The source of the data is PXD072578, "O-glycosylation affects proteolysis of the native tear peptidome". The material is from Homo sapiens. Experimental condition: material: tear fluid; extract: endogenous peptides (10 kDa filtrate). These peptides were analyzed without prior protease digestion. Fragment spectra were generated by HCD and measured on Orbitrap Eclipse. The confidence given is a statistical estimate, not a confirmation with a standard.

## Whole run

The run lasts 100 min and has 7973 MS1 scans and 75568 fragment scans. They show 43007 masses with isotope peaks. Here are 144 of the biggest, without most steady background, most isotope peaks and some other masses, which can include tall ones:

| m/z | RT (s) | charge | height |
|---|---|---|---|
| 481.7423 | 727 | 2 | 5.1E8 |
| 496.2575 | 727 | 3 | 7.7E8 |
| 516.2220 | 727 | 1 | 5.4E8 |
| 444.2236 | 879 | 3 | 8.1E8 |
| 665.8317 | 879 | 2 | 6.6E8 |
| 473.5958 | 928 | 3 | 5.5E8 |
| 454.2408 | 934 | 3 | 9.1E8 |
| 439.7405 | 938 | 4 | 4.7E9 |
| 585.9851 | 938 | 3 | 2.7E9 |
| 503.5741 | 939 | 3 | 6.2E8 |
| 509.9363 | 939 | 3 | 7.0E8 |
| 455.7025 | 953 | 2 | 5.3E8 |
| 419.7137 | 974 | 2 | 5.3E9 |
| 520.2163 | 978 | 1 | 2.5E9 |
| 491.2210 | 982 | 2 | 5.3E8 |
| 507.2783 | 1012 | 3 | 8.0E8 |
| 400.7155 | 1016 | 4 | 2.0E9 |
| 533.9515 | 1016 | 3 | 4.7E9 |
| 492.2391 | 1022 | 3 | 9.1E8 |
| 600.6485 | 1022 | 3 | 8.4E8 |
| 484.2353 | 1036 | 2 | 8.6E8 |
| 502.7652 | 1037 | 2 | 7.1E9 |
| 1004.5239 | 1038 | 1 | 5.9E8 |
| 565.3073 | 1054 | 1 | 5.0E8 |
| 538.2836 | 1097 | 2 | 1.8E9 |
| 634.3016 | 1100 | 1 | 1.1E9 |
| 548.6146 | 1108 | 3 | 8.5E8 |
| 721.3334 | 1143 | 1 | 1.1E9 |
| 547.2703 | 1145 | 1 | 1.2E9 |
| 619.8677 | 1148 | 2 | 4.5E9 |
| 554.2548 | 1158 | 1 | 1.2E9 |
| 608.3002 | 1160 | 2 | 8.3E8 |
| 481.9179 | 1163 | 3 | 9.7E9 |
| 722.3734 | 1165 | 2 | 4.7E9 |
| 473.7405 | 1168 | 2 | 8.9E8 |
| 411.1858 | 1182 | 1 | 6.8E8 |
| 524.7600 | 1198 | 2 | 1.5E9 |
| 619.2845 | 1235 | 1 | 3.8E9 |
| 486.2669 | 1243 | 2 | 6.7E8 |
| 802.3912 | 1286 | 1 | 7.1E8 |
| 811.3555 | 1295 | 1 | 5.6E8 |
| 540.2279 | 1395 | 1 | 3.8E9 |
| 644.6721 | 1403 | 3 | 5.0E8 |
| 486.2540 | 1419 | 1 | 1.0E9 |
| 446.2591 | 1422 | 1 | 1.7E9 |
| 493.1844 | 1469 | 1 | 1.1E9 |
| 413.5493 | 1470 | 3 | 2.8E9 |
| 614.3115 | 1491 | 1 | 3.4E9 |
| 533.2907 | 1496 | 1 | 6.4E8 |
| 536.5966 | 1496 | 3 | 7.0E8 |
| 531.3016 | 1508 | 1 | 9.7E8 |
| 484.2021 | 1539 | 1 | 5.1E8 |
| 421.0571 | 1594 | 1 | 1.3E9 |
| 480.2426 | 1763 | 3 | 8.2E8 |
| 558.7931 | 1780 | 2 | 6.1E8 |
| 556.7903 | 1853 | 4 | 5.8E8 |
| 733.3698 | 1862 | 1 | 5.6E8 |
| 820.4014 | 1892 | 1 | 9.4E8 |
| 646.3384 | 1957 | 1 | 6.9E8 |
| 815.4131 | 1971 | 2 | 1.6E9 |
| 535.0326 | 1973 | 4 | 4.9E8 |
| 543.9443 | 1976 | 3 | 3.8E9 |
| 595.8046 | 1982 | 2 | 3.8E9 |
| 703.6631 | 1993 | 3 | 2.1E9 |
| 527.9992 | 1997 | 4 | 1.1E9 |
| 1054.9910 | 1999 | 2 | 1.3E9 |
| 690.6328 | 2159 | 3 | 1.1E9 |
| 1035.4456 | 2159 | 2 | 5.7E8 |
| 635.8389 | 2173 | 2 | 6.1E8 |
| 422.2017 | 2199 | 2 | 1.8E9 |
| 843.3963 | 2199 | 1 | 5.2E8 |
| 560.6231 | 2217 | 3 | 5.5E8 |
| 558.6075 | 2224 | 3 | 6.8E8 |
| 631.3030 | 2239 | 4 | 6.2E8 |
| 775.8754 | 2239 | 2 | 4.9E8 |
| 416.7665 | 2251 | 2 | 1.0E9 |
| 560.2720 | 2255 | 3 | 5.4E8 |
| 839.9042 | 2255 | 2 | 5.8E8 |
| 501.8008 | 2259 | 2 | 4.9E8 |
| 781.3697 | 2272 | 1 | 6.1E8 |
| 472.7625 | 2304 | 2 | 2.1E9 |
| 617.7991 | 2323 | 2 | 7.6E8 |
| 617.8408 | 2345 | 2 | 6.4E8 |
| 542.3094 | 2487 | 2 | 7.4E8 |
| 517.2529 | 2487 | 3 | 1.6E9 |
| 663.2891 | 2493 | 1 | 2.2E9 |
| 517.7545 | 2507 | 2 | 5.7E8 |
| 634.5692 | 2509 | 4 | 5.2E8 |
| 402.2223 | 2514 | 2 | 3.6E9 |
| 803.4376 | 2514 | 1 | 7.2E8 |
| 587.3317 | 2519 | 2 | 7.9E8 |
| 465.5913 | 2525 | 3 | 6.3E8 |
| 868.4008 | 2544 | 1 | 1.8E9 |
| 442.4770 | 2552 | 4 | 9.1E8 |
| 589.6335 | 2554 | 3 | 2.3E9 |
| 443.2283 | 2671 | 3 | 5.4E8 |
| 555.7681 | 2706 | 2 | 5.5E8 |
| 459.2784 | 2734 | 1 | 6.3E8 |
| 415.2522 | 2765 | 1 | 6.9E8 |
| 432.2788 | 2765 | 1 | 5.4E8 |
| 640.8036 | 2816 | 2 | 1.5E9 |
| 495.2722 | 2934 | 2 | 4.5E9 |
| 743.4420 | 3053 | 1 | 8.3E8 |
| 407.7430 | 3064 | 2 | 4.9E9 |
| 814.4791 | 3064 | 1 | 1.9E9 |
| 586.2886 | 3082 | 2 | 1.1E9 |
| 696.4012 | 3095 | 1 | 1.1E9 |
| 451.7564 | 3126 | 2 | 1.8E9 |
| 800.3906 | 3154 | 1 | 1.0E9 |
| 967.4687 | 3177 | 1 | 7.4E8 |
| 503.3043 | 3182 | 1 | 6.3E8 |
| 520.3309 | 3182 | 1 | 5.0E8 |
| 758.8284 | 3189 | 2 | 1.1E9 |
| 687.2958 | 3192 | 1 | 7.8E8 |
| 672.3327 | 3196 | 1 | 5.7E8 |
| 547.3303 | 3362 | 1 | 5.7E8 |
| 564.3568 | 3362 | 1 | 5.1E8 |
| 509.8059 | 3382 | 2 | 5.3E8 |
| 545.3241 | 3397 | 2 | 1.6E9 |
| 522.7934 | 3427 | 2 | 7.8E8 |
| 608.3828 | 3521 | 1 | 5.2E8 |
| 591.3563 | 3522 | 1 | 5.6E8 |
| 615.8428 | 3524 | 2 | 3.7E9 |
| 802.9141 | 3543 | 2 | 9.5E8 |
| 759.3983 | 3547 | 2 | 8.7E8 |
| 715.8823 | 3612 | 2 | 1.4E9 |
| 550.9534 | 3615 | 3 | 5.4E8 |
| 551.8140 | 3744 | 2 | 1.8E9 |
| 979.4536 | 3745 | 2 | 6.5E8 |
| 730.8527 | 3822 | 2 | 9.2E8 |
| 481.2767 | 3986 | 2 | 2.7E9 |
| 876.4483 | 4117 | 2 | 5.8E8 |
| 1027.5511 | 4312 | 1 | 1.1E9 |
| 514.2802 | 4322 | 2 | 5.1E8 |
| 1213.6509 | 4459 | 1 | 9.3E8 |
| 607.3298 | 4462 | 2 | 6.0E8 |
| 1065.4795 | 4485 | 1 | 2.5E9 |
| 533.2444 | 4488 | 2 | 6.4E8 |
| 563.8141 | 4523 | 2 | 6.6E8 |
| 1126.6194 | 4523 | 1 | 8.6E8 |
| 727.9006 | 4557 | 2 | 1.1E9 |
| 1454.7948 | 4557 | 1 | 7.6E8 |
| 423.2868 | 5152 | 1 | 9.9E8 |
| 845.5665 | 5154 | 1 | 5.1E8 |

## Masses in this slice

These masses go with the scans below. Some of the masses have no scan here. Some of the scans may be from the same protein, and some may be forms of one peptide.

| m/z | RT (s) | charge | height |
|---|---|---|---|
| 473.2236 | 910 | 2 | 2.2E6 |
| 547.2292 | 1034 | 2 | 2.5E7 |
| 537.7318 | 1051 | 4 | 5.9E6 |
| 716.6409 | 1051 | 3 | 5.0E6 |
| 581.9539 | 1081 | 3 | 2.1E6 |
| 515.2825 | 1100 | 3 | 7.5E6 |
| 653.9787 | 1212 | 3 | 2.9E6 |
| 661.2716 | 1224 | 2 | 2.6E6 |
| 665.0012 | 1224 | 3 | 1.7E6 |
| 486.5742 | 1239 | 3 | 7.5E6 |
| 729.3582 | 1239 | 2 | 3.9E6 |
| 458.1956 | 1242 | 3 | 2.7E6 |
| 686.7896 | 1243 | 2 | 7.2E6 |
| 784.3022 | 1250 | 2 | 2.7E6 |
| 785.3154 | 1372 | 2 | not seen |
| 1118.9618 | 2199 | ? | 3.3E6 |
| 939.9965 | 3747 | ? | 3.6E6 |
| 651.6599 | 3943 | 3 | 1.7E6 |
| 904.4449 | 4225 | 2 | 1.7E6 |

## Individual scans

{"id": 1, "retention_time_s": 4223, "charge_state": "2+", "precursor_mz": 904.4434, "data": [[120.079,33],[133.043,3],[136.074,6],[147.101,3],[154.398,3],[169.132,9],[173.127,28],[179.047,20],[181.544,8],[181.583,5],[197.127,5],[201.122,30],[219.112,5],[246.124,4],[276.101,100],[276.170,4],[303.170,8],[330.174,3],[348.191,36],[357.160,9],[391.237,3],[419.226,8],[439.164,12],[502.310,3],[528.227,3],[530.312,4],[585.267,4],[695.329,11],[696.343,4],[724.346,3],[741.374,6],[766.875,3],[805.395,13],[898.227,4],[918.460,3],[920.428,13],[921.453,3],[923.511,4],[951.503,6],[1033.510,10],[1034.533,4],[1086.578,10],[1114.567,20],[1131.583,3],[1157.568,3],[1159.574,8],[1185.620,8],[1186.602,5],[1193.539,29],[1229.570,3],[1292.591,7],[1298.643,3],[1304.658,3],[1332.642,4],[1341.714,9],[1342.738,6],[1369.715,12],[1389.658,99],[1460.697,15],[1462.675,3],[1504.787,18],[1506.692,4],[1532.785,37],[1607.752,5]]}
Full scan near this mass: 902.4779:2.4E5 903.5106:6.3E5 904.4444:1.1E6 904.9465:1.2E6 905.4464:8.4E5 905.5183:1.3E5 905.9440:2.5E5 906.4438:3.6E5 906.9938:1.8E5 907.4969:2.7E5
Possible sequences:
1. SLFAPVC[Carbamidomethyl]LDRPIYPC[Carbamidomethyl], confident
Source protein: Secreted frizzled-related protein 1 (SFRP1, Q8N474) (or a close relative)
Peak annotations: immonium F 120.079, immonium C(cam) 133.043, immonium Y 136.074, int. PV-CO 169.132, a2 173.127, y1 179.047, int. PV 197.127, b2 201.122, int. FA 219.112, y2 276.101, b3-H2O 330.174, b3 348.191, b4 419.226, y3 439.164, int. PVC[Carbamidomethyl]LD 585.267, y11²⁺ 695.329, y6 805.395, y7 920.428, y8 1033.510, b10 1159.574, y9 1193.539, y10 1292.591, b12 1369.715, y11 1389.658, y12 1460.697, a13 1504.787, b13 1532.785, y13 1607.752

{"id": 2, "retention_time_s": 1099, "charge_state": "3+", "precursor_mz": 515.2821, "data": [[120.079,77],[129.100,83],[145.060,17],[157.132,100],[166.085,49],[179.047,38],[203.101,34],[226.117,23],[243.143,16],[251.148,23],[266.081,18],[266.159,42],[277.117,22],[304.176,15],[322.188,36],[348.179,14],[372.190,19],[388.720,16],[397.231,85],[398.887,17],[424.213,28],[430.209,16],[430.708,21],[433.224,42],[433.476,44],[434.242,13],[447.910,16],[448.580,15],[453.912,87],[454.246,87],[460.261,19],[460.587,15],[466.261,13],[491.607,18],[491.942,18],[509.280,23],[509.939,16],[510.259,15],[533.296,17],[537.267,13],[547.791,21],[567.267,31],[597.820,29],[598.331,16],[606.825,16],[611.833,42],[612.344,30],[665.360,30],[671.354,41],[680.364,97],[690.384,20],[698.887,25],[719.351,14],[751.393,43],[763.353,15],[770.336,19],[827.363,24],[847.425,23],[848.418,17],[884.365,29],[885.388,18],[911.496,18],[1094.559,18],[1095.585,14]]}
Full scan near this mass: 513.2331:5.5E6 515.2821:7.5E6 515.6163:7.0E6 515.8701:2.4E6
Possible sequences:
1. AIHKWDKKNKEF, confident
Source protein: Secreted frizzled-related protein 1 (SFRP1, Q8N474)
Peak annotations: immonium F 120.079, a2 157.132, y1 166.085, y2-H2O 277.117, b3-H2O 304.176, b3 322.188, int. NKE 372.190, y6-NH3²⁺ 388.720, y6²⁺ 397.231, int. KWD 430.209, y10³⁺ 453.912, y10³⁺ 13C 454.246, y11³⁺ 491.607, y11³⁺ 13C 491.942, p-H2O³⁺ 509.280, y4 537.267, y8²⁺ 547.791, int. HKWD 567.267, y9²⁺ 611.833, y5 665.360, y10-H2O²⁺ 671.354, y10²⁺ 680.364, b6 751.393, y8 1094.559

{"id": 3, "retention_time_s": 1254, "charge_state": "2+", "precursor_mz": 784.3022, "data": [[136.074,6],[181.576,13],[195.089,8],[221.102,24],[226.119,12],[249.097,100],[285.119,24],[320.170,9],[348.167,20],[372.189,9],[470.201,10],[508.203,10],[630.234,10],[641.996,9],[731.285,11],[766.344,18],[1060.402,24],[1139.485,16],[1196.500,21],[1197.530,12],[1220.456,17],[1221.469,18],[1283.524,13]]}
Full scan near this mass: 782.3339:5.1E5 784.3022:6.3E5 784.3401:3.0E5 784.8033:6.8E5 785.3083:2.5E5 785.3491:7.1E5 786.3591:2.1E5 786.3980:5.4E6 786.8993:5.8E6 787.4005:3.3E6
Possible sequences:
1. [Gln->pyro-Glu]-QHVC[Carbamidomethyl]GSGQTC[Carbamidomethyl]GQHE, confident
Source protein: Filaggrin-2 (FLG2, Q5D862), a common contaminant
Peak annotations: a2 221.102, b2 249.097, y2 285.119, a3 320.170, b3 348.167, y4 470.201, b4 508.203, y5 630.234, y6 731.285, y10 1060.402, y11 1220.456, y11 13C 1221.469

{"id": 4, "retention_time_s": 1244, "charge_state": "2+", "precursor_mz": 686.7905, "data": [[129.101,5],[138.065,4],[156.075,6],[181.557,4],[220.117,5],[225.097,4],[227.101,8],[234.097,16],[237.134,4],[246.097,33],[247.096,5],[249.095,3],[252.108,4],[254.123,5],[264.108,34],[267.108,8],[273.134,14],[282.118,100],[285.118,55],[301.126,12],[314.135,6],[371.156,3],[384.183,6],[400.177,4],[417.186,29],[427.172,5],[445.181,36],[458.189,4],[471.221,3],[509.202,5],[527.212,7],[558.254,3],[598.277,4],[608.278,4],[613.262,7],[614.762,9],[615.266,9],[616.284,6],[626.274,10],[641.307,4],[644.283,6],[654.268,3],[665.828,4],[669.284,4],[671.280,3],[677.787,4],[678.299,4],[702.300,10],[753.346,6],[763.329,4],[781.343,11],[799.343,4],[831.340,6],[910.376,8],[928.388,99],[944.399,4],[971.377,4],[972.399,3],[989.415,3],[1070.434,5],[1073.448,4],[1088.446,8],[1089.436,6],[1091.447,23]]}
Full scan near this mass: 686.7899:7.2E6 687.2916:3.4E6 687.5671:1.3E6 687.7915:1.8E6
Possible sequences:
1. GSHYPESGSSVHE, confident
Source protein: Filaggrin-2 (FLG2, Q5D862), a common contaminant
Peak annotations: int. SH 225.097, int. PE 227.101, int. VH 237.134, a3 254.123, b3-H2O 264.108, y2-H2O 267.108, int. HY-CO 273.134, b3 282.118, y2 285.118, int. HY 301.126, int. PES 314.135, int. PESG 371.156, y3 384.183, a4 417.186, b4-H2O 427.172, b4 445.181, int. PESGS 458.189, y4 471.221, y5 558.254, b12²⁺ 613.262, y11²⁺ 614.762, y6 615.266, b6 671.280, p-H2O²⁺ 677.787, y7 702.300, y8 831.340, y9-H2O 910.376, y9 928.388, b10-H2O 971.377, b10 989.415, b11-H2O 1070.434, y10-H2O 1073.448, b11 1088.446, y10 1091.447

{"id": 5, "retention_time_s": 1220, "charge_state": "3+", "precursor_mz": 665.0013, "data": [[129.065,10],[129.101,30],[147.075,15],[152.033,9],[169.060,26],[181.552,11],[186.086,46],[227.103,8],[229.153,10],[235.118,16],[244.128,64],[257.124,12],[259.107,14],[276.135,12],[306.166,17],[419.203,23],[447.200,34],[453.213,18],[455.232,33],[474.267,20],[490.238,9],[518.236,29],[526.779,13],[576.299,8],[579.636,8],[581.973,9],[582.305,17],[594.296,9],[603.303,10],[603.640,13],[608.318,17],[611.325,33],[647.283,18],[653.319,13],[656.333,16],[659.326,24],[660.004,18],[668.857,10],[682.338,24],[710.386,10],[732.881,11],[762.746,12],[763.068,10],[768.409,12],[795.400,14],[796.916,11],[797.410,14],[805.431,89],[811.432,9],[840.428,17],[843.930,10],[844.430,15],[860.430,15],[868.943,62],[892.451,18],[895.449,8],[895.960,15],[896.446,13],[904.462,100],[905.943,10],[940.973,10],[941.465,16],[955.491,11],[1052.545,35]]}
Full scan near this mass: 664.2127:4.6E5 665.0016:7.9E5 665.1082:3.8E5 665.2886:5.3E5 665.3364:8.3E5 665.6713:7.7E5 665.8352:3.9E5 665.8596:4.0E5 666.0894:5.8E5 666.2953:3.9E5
Possible sequences:
1. GQAGSQQRQPGSTVHGRLE, confident
Source protein: Filaggrin-2 (FLG2, Q5D862), a common contaminant
Peak annotations: int. AG 129.065, b2-NH3 169.060, b2 186.086, b3 257.124, y5²⁺ 306.166, y4 474.267, y10²⁺ 526.779, y5-NH3 594.296, y5 611.325, p-NH3³⁺ 659.326, y12²⁺ 668.857, y6 710.386, y13²⁺ 732.881, y14²⁺ 796.916, y7 811.432, y15²⁺ 840.428, y16-NH3²⁺ 860.430, y16²⁺ 868.943, y17-H2O²⁺ 895.449, y17²⁺ 904.462, b9 941.465, y9 955.491, y10 1052.545

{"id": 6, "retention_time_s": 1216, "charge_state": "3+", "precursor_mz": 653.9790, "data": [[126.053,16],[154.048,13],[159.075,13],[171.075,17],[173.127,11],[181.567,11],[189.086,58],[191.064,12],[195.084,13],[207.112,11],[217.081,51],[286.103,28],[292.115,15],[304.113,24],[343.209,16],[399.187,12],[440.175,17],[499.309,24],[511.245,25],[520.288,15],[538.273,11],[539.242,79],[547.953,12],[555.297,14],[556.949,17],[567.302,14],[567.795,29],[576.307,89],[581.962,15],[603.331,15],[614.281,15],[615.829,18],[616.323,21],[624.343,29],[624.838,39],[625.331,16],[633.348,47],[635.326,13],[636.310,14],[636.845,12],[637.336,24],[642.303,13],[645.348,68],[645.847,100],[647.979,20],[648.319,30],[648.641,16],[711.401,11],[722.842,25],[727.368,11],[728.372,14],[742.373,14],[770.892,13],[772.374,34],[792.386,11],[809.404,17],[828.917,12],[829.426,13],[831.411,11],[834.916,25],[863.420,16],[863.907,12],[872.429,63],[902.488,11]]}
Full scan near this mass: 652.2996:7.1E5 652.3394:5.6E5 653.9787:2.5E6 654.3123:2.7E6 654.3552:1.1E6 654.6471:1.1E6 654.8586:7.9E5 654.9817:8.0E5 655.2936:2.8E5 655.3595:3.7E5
Possible sequences:
1. SESIVHERHGTIHGQTGD, confident
Source protein: Filaggrin-2 (FLG2, Q5D862), a common contaminant
Peak annotations: a2 189.086, y2 191.064, b2 217.081, b3-H2O 286.103, y3 292.115, b3 304.113, b4-H2O 399.187, b9²⁺ 538.273, b6-H2O 635.326, p-H2O³⁺ 647.979, p-H2O³⁺ 13C 648.319, y13²⁺ 722.842, b13²⁺ 742.373, b14²⁺ 770.892, y14²⁺ 772.374, y15²⁺ 828.917, y15²⁺ 13C 829.426, b15²⁺ 834.916, y16-H2O²⁺ 863.420, y16-NH3²⁺ 863.907, y16²⁺ 872.429

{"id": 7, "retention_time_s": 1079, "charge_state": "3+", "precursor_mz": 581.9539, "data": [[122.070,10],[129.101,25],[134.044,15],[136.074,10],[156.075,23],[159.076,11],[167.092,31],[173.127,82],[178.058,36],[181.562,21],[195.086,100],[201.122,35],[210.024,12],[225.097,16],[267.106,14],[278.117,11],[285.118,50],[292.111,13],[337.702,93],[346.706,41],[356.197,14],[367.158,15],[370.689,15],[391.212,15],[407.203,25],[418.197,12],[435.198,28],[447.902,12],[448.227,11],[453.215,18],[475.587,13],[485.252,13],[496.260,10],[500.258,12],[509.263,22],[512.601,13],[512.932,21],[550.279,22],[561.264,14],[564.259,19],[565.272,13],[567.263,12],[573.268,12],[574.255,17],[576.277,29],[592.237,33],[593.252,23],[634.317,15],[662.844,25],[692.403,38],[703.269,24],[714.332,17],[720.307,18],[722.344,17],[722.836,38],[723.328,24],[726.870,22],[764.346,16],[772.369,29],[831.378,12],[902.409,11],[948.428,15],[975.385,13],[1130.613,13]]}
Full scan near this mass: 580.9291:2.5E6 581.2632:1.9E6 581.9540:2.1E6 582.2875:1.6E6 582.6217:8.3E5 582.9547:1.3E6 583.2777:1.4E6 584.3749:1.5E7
Compared with scan 6, the neutral mass is about 216.08 Da lighter. Recurring here: that scan's y3, y13²⁺ and y14²⁺. Moved by the same mass, divided by the ion's charge: that scan's b14²⁺ to 662.844 (b12²⁺ here), b15²⁺ to 726.870 (b13²⁺ here).
Possible sequences:
1. SIVHERHGTIHGQTGD, probable
Source protein: Filaggrin-2 (FLG2, Q5D862), a common contaminant
Peak annotations: y1 134.044, a2 173.127, b2 201.122, y3 292.111, b9-H2O²⁺ 500.258, b9²⁺ 509.263, p-NH3³⁺ 576.277, b12²⁺ 662.844, y13-NH3²⁺ 714.332, y13²⁺ 722.836, b13²⁺ 726.870, y14²⁺ 772.369, b10 1130.613

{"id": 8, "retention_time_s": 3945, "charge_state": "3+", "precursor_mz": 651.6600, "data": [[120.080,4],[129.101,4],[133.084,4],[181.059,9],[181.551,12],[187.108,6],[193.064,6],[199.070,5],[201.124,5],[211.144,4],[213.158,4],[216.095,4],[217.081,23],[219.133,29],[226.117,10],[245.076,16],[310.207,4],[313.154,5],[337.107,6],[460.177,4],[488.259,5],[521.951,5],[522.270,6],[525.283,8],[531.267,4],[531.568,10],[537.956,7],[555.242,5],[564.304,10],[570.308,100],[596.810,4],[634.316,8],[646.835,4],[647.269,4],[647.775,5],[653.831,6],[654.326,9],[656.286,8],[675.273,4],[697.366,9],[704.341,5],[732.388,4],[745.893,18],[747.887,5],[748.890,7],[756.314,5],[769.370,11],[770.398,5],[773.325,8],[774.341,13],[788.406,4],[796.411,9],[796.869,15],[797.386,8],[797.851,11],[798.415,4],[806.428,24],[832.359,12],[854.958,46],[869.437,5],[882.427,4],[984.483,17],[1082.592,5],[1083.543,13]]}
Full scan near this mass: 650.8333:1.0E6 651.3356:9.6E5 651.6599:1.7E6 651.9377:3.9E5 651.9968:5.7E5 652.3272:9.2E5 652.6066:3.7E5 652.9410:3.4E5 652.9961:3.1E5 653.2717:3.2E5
Possible sequences: no reliable match

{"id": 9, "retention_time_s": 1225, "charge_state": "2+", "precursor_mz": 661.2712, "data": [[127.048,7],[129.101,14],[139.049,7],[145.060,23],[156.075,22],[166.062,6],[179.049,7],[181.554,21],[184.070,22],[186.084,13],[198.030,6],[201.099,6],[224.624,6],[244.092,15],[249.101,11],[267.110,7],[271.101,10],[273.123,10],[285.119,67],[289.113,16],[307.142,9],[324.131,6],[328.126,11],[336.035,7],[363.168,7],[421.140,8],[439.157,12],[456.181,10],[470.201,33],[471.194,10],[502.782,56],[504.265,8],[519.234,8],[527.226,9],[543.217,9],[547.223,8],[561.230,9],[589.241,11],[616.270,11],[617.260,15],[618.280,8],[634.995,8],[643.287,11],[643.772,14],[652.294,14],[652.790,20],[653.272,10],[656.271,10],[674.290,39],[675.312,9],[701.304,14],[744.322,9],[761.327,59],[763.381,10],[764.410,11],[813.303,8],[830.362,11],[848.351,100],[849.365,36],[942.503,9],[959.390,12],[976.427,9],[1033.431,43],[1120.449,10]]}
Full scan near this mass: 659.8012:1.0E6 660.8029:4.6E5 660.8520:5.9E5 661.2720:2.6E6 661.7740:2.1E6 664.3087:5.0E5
Possible sequences:
1. GSGSGQSSGFGQHE, confident
Source protein: Filaggrin-2 (FLG2, Q5D862), a common contaminant
Peak annotations: b2-H2O 127.048, b2 145.060, b3-H2O 184.070, y2-H2O 267.110, b4-H2O 271.101, y2 285.119, b4 289.113, b5-H2O 328.126, b6-H2O 456.181, y4 470.201, b7-H2O 543.217, b7 561.230, y12²⁺ 589.241, y5 617.260, y6-H2O 656.271, y6 674.290, y7 761.327, y8 848.351, y9-NH3 959.390, y9 976.427, y10 1033.431, y11 1120.449

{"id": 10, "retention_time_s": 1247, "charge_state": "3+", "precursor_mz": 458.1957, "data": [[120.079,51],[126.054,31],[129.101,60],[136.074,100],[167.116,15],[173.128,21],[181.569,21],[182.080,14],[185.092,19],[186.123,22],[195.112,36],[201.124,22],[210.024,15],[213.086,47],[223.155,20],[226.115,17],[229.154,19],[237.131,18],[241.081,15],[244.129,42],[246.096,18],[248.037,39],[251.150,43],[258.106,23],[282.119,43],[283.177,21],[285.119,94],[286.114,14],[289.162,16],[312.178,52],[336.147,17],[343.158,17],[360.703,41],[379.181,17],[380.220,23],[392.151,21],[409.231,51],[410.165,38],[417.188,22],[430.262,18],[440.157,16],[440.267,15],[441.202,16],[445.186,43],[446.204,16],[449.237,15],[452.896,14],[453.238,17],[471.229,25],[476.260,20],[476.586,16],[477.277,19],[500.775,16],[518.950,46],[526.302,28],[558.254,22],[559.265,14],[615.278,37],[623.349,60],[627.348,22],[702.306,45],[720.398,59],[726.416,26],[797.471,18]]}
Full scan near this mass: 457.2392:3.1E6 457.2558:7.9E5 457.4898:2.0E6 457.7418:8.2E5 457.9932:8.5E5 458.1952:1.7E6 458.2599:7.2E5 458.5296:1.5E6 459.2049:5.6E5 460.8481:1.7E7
The same neutral mass as scan 4, at another charge and at about the same time. The peaks in common include scan 4's b3, b4, y2, y4, y5, y6 and y7.
Possible sequences:
1. GSHYPESGSSVHE, confident
Source protein: Filaggrin-2 (FLG2, Q5D862), a common contaminant
Peak annotations: immonium Y 136.074, b3 282.119, y2 285.119, b6²⁺ 336.147, a4 417.188, b4 445.186, y4 471.229, y5 558.254, y6 615.278, y7 702.306

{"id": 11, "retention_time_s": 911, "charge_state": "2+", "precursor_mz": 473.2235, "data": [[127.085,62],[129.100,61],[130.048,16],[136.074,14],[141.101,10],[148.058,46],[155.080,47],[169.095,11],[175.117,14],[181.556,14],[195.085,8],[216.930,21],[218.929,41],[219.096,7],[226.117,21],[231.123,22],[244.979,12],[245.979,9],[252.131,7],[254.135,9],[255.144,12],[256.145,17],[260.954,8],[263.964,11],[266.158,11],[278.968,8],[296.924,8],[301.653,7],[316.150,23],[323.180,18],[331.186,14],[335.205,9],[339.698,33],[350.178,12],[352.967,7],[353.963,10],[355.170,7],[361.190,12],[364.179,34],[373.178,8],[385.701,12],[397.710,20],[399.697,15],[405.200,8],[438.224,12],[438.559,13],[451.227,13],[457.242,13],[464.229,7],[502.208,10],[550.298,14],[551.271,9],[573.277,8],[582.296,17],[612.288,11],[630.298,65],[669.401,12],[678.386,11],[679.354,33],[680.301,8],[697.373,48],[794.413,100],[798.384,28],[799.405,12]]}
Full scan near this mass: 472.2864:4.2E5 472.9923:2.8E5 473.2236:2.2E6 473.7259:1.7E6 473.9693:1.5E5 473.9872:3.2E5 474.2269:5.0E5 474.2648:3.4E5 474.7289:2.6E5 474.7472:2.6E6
Possible sequences:
1. KHGSYGPAE, confident
Source protein: Filaggrin-2 (FLG2, Q5D862), a common contaminant
Peak annotations: y1-H2O 130.048, immonium Y 136.074, y1 148.058, y2 219.096, int. GPA 226.117, b2 266.158, y3 316.150, b3 323.180, b7-H2O²⁺ 355.170, b7²⁺ 364.179, y4 373.178, b8²⁺ 399.697, b5 573.277, b6-H2O 612.288, b6 630.298, b8 798.384

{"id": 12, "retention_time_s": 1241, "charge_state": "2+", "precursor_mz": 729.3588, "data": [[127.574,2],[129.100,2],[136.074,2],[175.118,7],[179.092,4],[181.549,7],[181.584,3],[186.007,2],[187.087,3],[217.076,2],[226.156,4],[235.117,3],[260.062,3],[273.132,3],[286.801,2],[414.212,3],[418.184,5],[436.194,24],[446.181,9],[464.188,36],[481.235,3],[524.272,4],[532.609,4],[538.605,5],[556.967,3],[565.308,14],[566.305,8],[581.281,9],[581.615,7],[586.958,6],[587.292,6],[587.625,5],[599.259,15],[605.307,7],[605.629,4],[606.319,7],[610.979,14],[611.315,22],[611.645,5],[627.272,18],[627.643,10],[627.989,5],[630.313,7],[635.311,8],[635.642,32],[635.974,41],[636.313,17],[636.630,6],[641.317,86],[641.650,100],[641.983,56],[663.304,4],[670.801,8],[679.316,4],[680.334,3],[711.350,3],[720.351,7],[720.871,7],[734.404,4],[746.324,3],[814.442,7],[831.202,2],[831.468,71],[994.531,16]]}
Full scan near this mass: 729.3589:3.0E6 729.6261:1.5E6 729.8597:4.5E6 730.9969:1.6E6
Possible sequences:
1. [Gln->pyro-Glu]-QAGSHYPKSGSTVR, probable
Source protein: Filaggrin-2 (FLG2, Q5D862), a common contaminant
Peak annotations: immonium Y 136.074, y1 175.118, a5 436.194, b5-H2O 446.181, b5 464.188, y10²⁺ 566.305, y6 606.319, p-H2O²⁺ 720.351, y8-NH3 814.442, y8 831.468, y9 994.531

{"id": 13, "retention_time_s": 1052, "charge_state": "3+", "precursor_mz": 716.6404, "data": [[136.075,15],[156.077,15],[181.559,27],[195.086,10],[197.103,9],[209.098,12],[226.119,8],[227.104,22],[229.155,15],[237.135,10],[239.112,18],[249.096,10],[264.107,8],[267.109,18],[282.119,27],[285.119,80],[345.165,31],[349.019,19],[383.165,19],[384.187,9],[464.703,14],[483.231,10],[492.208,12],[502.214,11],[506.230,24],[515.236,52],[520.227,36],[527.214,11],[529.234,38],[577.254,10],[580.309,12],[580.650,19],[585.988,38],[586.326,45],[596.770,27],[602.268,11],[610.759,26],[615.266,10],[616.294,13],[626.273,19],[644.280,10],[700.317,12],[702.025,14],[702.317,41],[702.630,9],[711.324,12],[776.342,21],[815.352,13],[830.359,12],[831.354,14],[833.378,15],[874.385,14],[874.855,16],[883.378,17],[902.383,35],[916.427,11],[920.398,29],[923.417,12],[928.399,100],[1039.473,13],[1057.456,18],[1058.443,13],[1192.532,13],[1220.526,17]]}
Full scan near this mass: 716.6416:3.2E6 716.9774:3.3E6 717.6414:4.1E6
Against scan 4, the neutral mass is about 775.33 Da heavier. Recurring here: scan 4's y2, y3, y6, y7, y8 and y9. Shifted by that mass: scan 4's b3 to 1057.456 (b11 here), b4 to 1220.526 (b12 here).
Possible sequences:
1. SGHTHGQAGSHYPESGSSVHE, confident
Source protein: Filaggrin-2 (FLG2, Q5D862), a common contaminant
Peak annotations: immonium Y 136.075, int. GH 195.086, y4-H2O²⁺ 227.104, int. VH 237.135, int. HT 239.112, b3-H2O 264.107, y2-H2O 267.109, b3 282.119, y2 285.119, b4 383.165, y3 384.187, y9²⁺ 464.703, b5-H2O 502.214, b5 520.227, b11²⁺ 529.234, b6 577.254, b12²⁺ 610.759, y6 615.266, y7 702.317, b8 776.342, b9-H2O 815.352, b17-H2O²⁺ 830.359, y8 831.354, b9 833.378, y17-H2O²⁺ 874.385, y17-NH3²⁺ 874.855, y17²⁺ 883.378, b10-H2O 902.383, b10 920.398, y9 928.399, b11 1057.456, b12 1220.526

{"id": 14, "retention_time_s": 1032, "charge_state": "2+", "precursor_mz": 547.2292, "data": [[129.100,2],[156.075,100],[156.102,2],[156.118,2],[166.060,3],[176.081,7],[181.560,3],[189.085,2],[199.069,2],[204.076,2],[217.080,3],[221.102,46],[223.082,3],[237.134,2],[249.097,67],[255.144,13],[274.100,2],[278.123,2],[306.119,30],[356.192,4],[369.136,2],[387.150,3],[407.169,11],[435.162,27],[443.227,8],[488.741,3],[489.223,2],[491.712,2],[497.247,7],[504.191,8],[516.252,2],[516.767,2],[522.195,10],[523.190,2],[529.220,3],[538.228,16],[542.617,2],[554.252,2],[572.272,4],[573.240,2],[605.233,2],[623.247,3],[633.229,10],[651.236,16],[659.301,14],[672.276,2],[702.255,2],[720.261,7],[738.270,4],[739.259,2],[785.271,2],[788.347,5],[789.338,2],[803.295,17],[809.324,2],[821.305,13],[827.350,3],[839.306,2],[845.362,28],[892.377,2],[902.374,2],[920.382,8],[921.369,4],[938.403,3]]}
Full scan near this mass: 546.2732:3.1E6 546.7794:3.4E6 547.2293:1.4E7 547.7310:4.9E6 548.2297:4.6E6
Possible sequences:
1. [Gln->pyro-Glu]-QHGESESTVH, confident
Source protein: Filaggrin-2 (FLG2, Q5D862), a common contaminant
Peak annotations: y1 156.075, int. ST 189.085, int. ES 217.080, a2 221.102, y2-H2O 237.134, b2 249.097, y2 255.144, a3 278.123, b3 306.119, y3 356.192, a4 407.169, b4 435.162, y4 443.227, y9²⁺ 491.712, b5-H2O 504.191, b5 522.195, p-H2O²⁺ 538.228, y5-H2O 554.252, y5 572.272, b6-H2O 633.229, b6 651.236, y6 659.301, b7-H2O 720.261, b7 738.270, y7 788.347, b8-H2O 821.305, y8-H2O 827.350, b8 839.306, y8 845.362, b9-H2O 920.382, b9-NH3 921.369, b9 938.403

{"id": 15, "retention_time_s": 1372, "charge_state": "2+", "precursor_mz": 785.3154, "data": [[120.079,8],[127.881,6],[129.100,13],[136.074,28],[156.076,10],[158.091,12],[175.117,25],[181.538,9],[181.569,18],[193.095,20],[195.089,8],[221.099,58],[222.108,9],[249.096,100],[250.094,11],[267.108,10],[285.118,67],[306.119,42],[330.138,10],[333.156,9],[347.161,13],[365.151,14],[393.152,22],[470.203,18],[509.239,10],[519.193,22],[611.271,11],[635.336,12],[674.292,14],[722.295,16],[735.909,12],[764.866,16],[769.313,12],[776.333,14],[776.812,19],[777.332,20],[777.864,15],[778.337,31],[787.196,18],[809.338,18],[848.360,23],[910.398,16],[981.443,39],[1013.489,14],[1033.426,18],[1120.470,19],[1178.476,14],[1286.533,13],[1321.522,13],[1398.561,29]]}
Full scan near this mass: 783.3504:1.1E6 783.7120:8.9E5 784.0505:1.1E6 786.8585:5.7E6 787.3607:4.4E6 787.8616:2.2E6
Relative to scan 9, this peptide measures about 248.09 Da heavier. Recurring here: scan 9's y2, y4, y6, y8, y10 and y11. Shifted by that mass: scan 9's b2 to 393.152 (b4 here).
Possible sequences:
1. [Gln->pyro-Glu]-QHGSGSGQSSGFGQHE, confident
Source protein: Filaggrin-2 (FLG2, Q5D862), a common contaminant
Peak annotations: immonium F 120.079, int. HG 195.089, a2 221.099, b2 249.096, y2-H2O 267.108, y2 285.118, b3 306.119, int. FGQ 333.156, b4 393.152, y4 470.203, b6-H2O 519.193, y6 674.292, b8 722.295, p-NH3²⁺ 776.812, y8 848.360, y10 1033.426, y11 1120.470, y14 1321.522

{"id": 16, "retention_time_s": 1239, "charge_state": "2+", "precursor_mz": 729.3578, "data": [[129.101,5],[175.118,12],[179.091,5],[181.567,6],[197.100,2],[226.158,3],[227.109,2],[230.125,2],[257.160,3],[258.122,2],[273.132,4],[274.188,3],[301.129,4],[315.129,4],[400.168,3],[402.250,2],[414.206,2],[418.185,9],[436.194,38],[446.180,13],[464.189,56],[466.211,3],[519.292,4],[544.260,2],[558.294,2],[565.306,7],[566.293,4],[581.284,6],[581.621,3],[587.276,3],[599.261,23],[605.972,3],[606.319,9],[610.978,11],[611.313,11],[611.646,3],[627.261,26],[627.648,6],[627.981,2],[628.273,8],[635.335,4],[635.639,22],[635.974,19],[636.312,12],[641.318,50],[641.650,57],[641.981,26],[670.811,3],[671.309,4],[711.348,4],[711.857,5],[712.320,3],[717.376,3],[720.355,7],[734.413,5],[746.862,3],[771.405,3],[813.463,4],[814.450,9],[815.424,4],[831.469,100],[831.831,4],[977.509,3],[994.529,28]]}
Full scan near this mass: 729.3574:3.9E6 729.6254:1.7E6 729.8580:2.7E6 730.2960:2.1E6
Same precursor as scan 12 and at about the same time. Recurring here: that scan's b5, y1, y6, y8, y9 and y10²⁺.
Possible sequences:
1. [Gln->pyro-Glu]-QAGSHYPKSGSTVR, confident
Source protein: Filaggrin-2 (FLG2, Q5D862), a common contaminant
Peak annotations: y1 175.118, y2-NH3 257.160, int. HY-CO 273.132, y2 274.188, int. HY 301.129, b8-NH3²⁺ 418.185, a5 436.194, b5-H2O 446.180, b5 464.189, y5 519.292, y10²⁺ 566.293, a6 599.261, y6 606.319, b6 627.261, p-H2O²⁺ 720.355, y7 734.413, y8-H2O 813.463, y8-NH3 814.450, y8 831.469, y9-NH3 977.509, y9 994.529

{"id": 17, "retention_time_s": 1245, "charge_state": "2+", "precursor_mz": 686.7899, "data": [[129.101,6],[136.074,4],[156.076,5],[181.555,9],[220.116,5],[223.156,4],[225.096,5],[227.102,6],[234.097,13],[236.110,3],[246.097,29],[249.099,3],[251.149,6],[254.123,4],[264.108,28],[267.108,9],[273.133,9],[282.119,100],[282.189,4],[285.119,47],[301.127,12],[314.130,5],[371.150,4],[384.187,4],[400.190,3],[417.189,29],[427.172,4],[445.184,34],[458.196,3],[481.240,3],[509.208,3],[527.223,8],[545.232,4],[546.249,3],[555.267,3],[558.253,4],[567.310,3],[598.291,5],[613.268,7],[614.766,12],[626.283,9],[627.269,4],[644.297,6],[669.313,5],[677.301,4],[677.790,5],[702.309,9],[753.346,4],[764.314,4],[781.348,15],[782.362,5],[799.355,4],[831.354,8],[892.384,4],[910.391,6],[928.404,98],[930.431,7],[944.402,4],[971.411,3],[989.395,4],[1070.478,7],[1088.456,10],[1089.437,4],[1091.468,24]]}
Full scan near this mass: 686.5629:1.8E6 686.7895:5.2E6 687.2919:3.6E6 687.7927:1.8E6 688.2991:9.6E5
Same neutral mass as scan 10, at another charge and at about the same time. Recurring here: that scan's b3, b4, y2, y5 and y7.
Possible sequences:
1. GSHYPESGSSVHE, confident
Source protein: Filaggrin-2 (FLG2, Q5D862), a common contaminant
Peak annotations: immonium Y 136.074, int. PE 227.102, a3 254.123, b3-H2O 264.108, y2-H2O 267.108, b3 282.119, y2 285.119, y3 384.187, a4 417.189, b4-H2O 427.172, b4 445.184, int. HYPE 527.223, y5 558.253, b12²⁺ 613.268, y11²⁺ 614.766, p-H2O²⁺ 677.790, y7 702.309, y8 831.354, y9-H2O 910.391, y9 928.404, b10 989.395, b11 1088.456, y10 1091.468

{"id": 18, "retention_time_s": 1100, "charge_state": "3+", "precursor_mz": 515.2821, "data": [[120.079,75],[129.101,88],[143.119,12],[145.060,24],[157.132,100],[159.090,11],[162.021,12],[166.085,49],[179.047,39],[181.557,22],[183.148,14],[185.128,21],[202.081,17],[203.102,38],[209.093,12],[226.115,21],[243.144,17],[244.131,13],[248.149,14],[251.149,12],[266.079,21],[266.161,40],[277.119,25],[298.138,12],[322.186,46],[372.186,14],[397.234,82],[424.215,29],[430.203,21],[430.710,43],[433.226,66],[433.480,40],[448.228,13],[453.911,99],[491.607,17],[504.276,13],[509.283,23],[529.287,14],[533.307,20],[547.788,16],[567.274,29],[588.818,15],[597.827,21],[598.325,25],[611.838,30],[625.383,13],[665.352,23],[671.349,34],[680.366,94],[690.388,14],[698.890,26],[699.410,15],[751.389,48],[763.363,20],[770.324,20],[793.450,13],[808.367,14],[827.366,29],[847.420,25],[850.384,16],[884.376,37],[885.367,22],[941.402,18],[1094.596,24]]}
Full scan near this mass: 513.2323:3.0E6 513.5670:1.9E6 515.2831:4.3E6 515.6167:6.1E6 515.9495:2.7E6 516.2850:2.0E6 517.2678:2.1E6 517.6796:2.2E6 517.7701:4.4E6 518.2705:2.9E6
Same precursor as scan 2 and at about the same time. The peaks in common include scan 2's y1, y5, y6²⁺, y8²⁺, y9²⁺, y10²⁺, y10³⁺ and y11³⁺.
Possible sequences:
1. AIHKWDKKNKEF, confident
Source protein: Secreted frizzled-related protein 1 (SFRP1, Q8N474)
Peak annotations: immonium F 120.079, a2 157.132, immonium W 159.090, y1 166.085, b2 185.128, y2-H2O 277.119, b3 322.186, int. NKE 372.186, y6²⁺ 397.234, y10³⁺ 453.911, y11³⁺ 491.607, p-H2O³⁺ 509.283, y8²⁺ 547.788, y9²⁺ 611.838, y5 665.352, y10-H2O²⁺ 671.349, y10²⁺ 680.366, b6 751.389, y6 793.450

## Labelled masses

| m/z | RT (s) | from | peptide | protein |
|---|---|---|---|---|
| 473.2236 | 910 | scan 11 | KHGSYGPAE | FLG2, a contaminant |
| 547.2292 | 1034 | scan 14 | [Gln->pyro-Glu]-QHGESESTVH | FLG2, a contaminant |
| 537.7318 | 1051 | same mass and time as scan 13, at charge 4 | SGHTHGQAGSHYPESGSSVHE | FLG2, a contaminant |
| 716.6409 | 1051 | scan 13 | SGHTHGQAGSHYPESGSSVHE | FLG2, a contaminant |
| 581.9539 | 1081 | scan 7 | SIVHERHGTIHGQTGD | FLG2, a contaminant |
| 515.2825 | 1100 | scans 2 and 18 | AIHKWDKKNKEF | SFRP1 |
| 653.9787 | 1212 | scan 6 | SESIVHERHGTIHGQTGD | FLG2, a contaminant |
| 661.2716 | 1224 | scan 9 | GSGSGQSSGFGQHE | FLG2, a contaminant |
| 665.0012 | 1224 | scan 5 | GQAGSQQRQPGSTVHGRLE | FLG2, a contaminant |
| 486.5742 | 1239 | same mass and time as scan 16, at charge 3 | [Gln->pyro-Glu]-QAGSHYPKSGSTVR | FLG2, a contaminant |
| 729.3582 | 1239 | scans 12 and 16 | [Gln->pyro-Glu]-QAGSHYPKSGSTVR | FLG2, a contaminant |
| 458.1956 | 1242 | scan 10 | GSHYPESGSSVHE | FLG2, a contaminant |
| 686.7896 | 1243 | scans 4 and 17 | GSHYPESGSSVHE | FLG2, a contaminant |
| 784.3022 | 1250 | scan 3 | [Gln->pyro-Glu]-QHVC[Carbamidomethyl]GSGQTC[Carbamidomethyl]GQHE | FLG2, a contaminant |
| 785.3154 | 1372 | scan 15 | [Gln->pyro-Glu]-QHGSGSGQSSGFGQHE | FLG2, a contaminant |
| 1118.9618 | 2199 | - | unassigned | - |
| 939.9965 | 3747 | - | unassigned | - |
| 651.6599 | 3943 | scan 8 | unassigned | - |
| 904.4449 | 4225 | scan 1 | SLFAPVC[Carbamidomethyl]LDRPIYPC[Carbamidomethyl] | SFRP1 (or a close relative) |

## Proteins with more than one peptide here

- Scans 1, 2 and 18: 2 peptides of Secreted frizzled-related protein 1 (SFRP1, Q8N474). These scans cover residues 115-129 and 283-294 of its 314 residues. 1 of the peptides could also come from a close relative.
- Scans 3, 4, 5, 6, 7, 9, 10, 11, 12, 13, 14, 15, 16 and 17: 11 peptides of Filaggrin-2 (FLG2, Q5D862), a common contaminant. These scans cover residues 444-457, 595-610, 1295-1308, 1376-1385, 1759-1776, 1972-1992, 2277-2295 and 2345-2353 of its 2391 residues.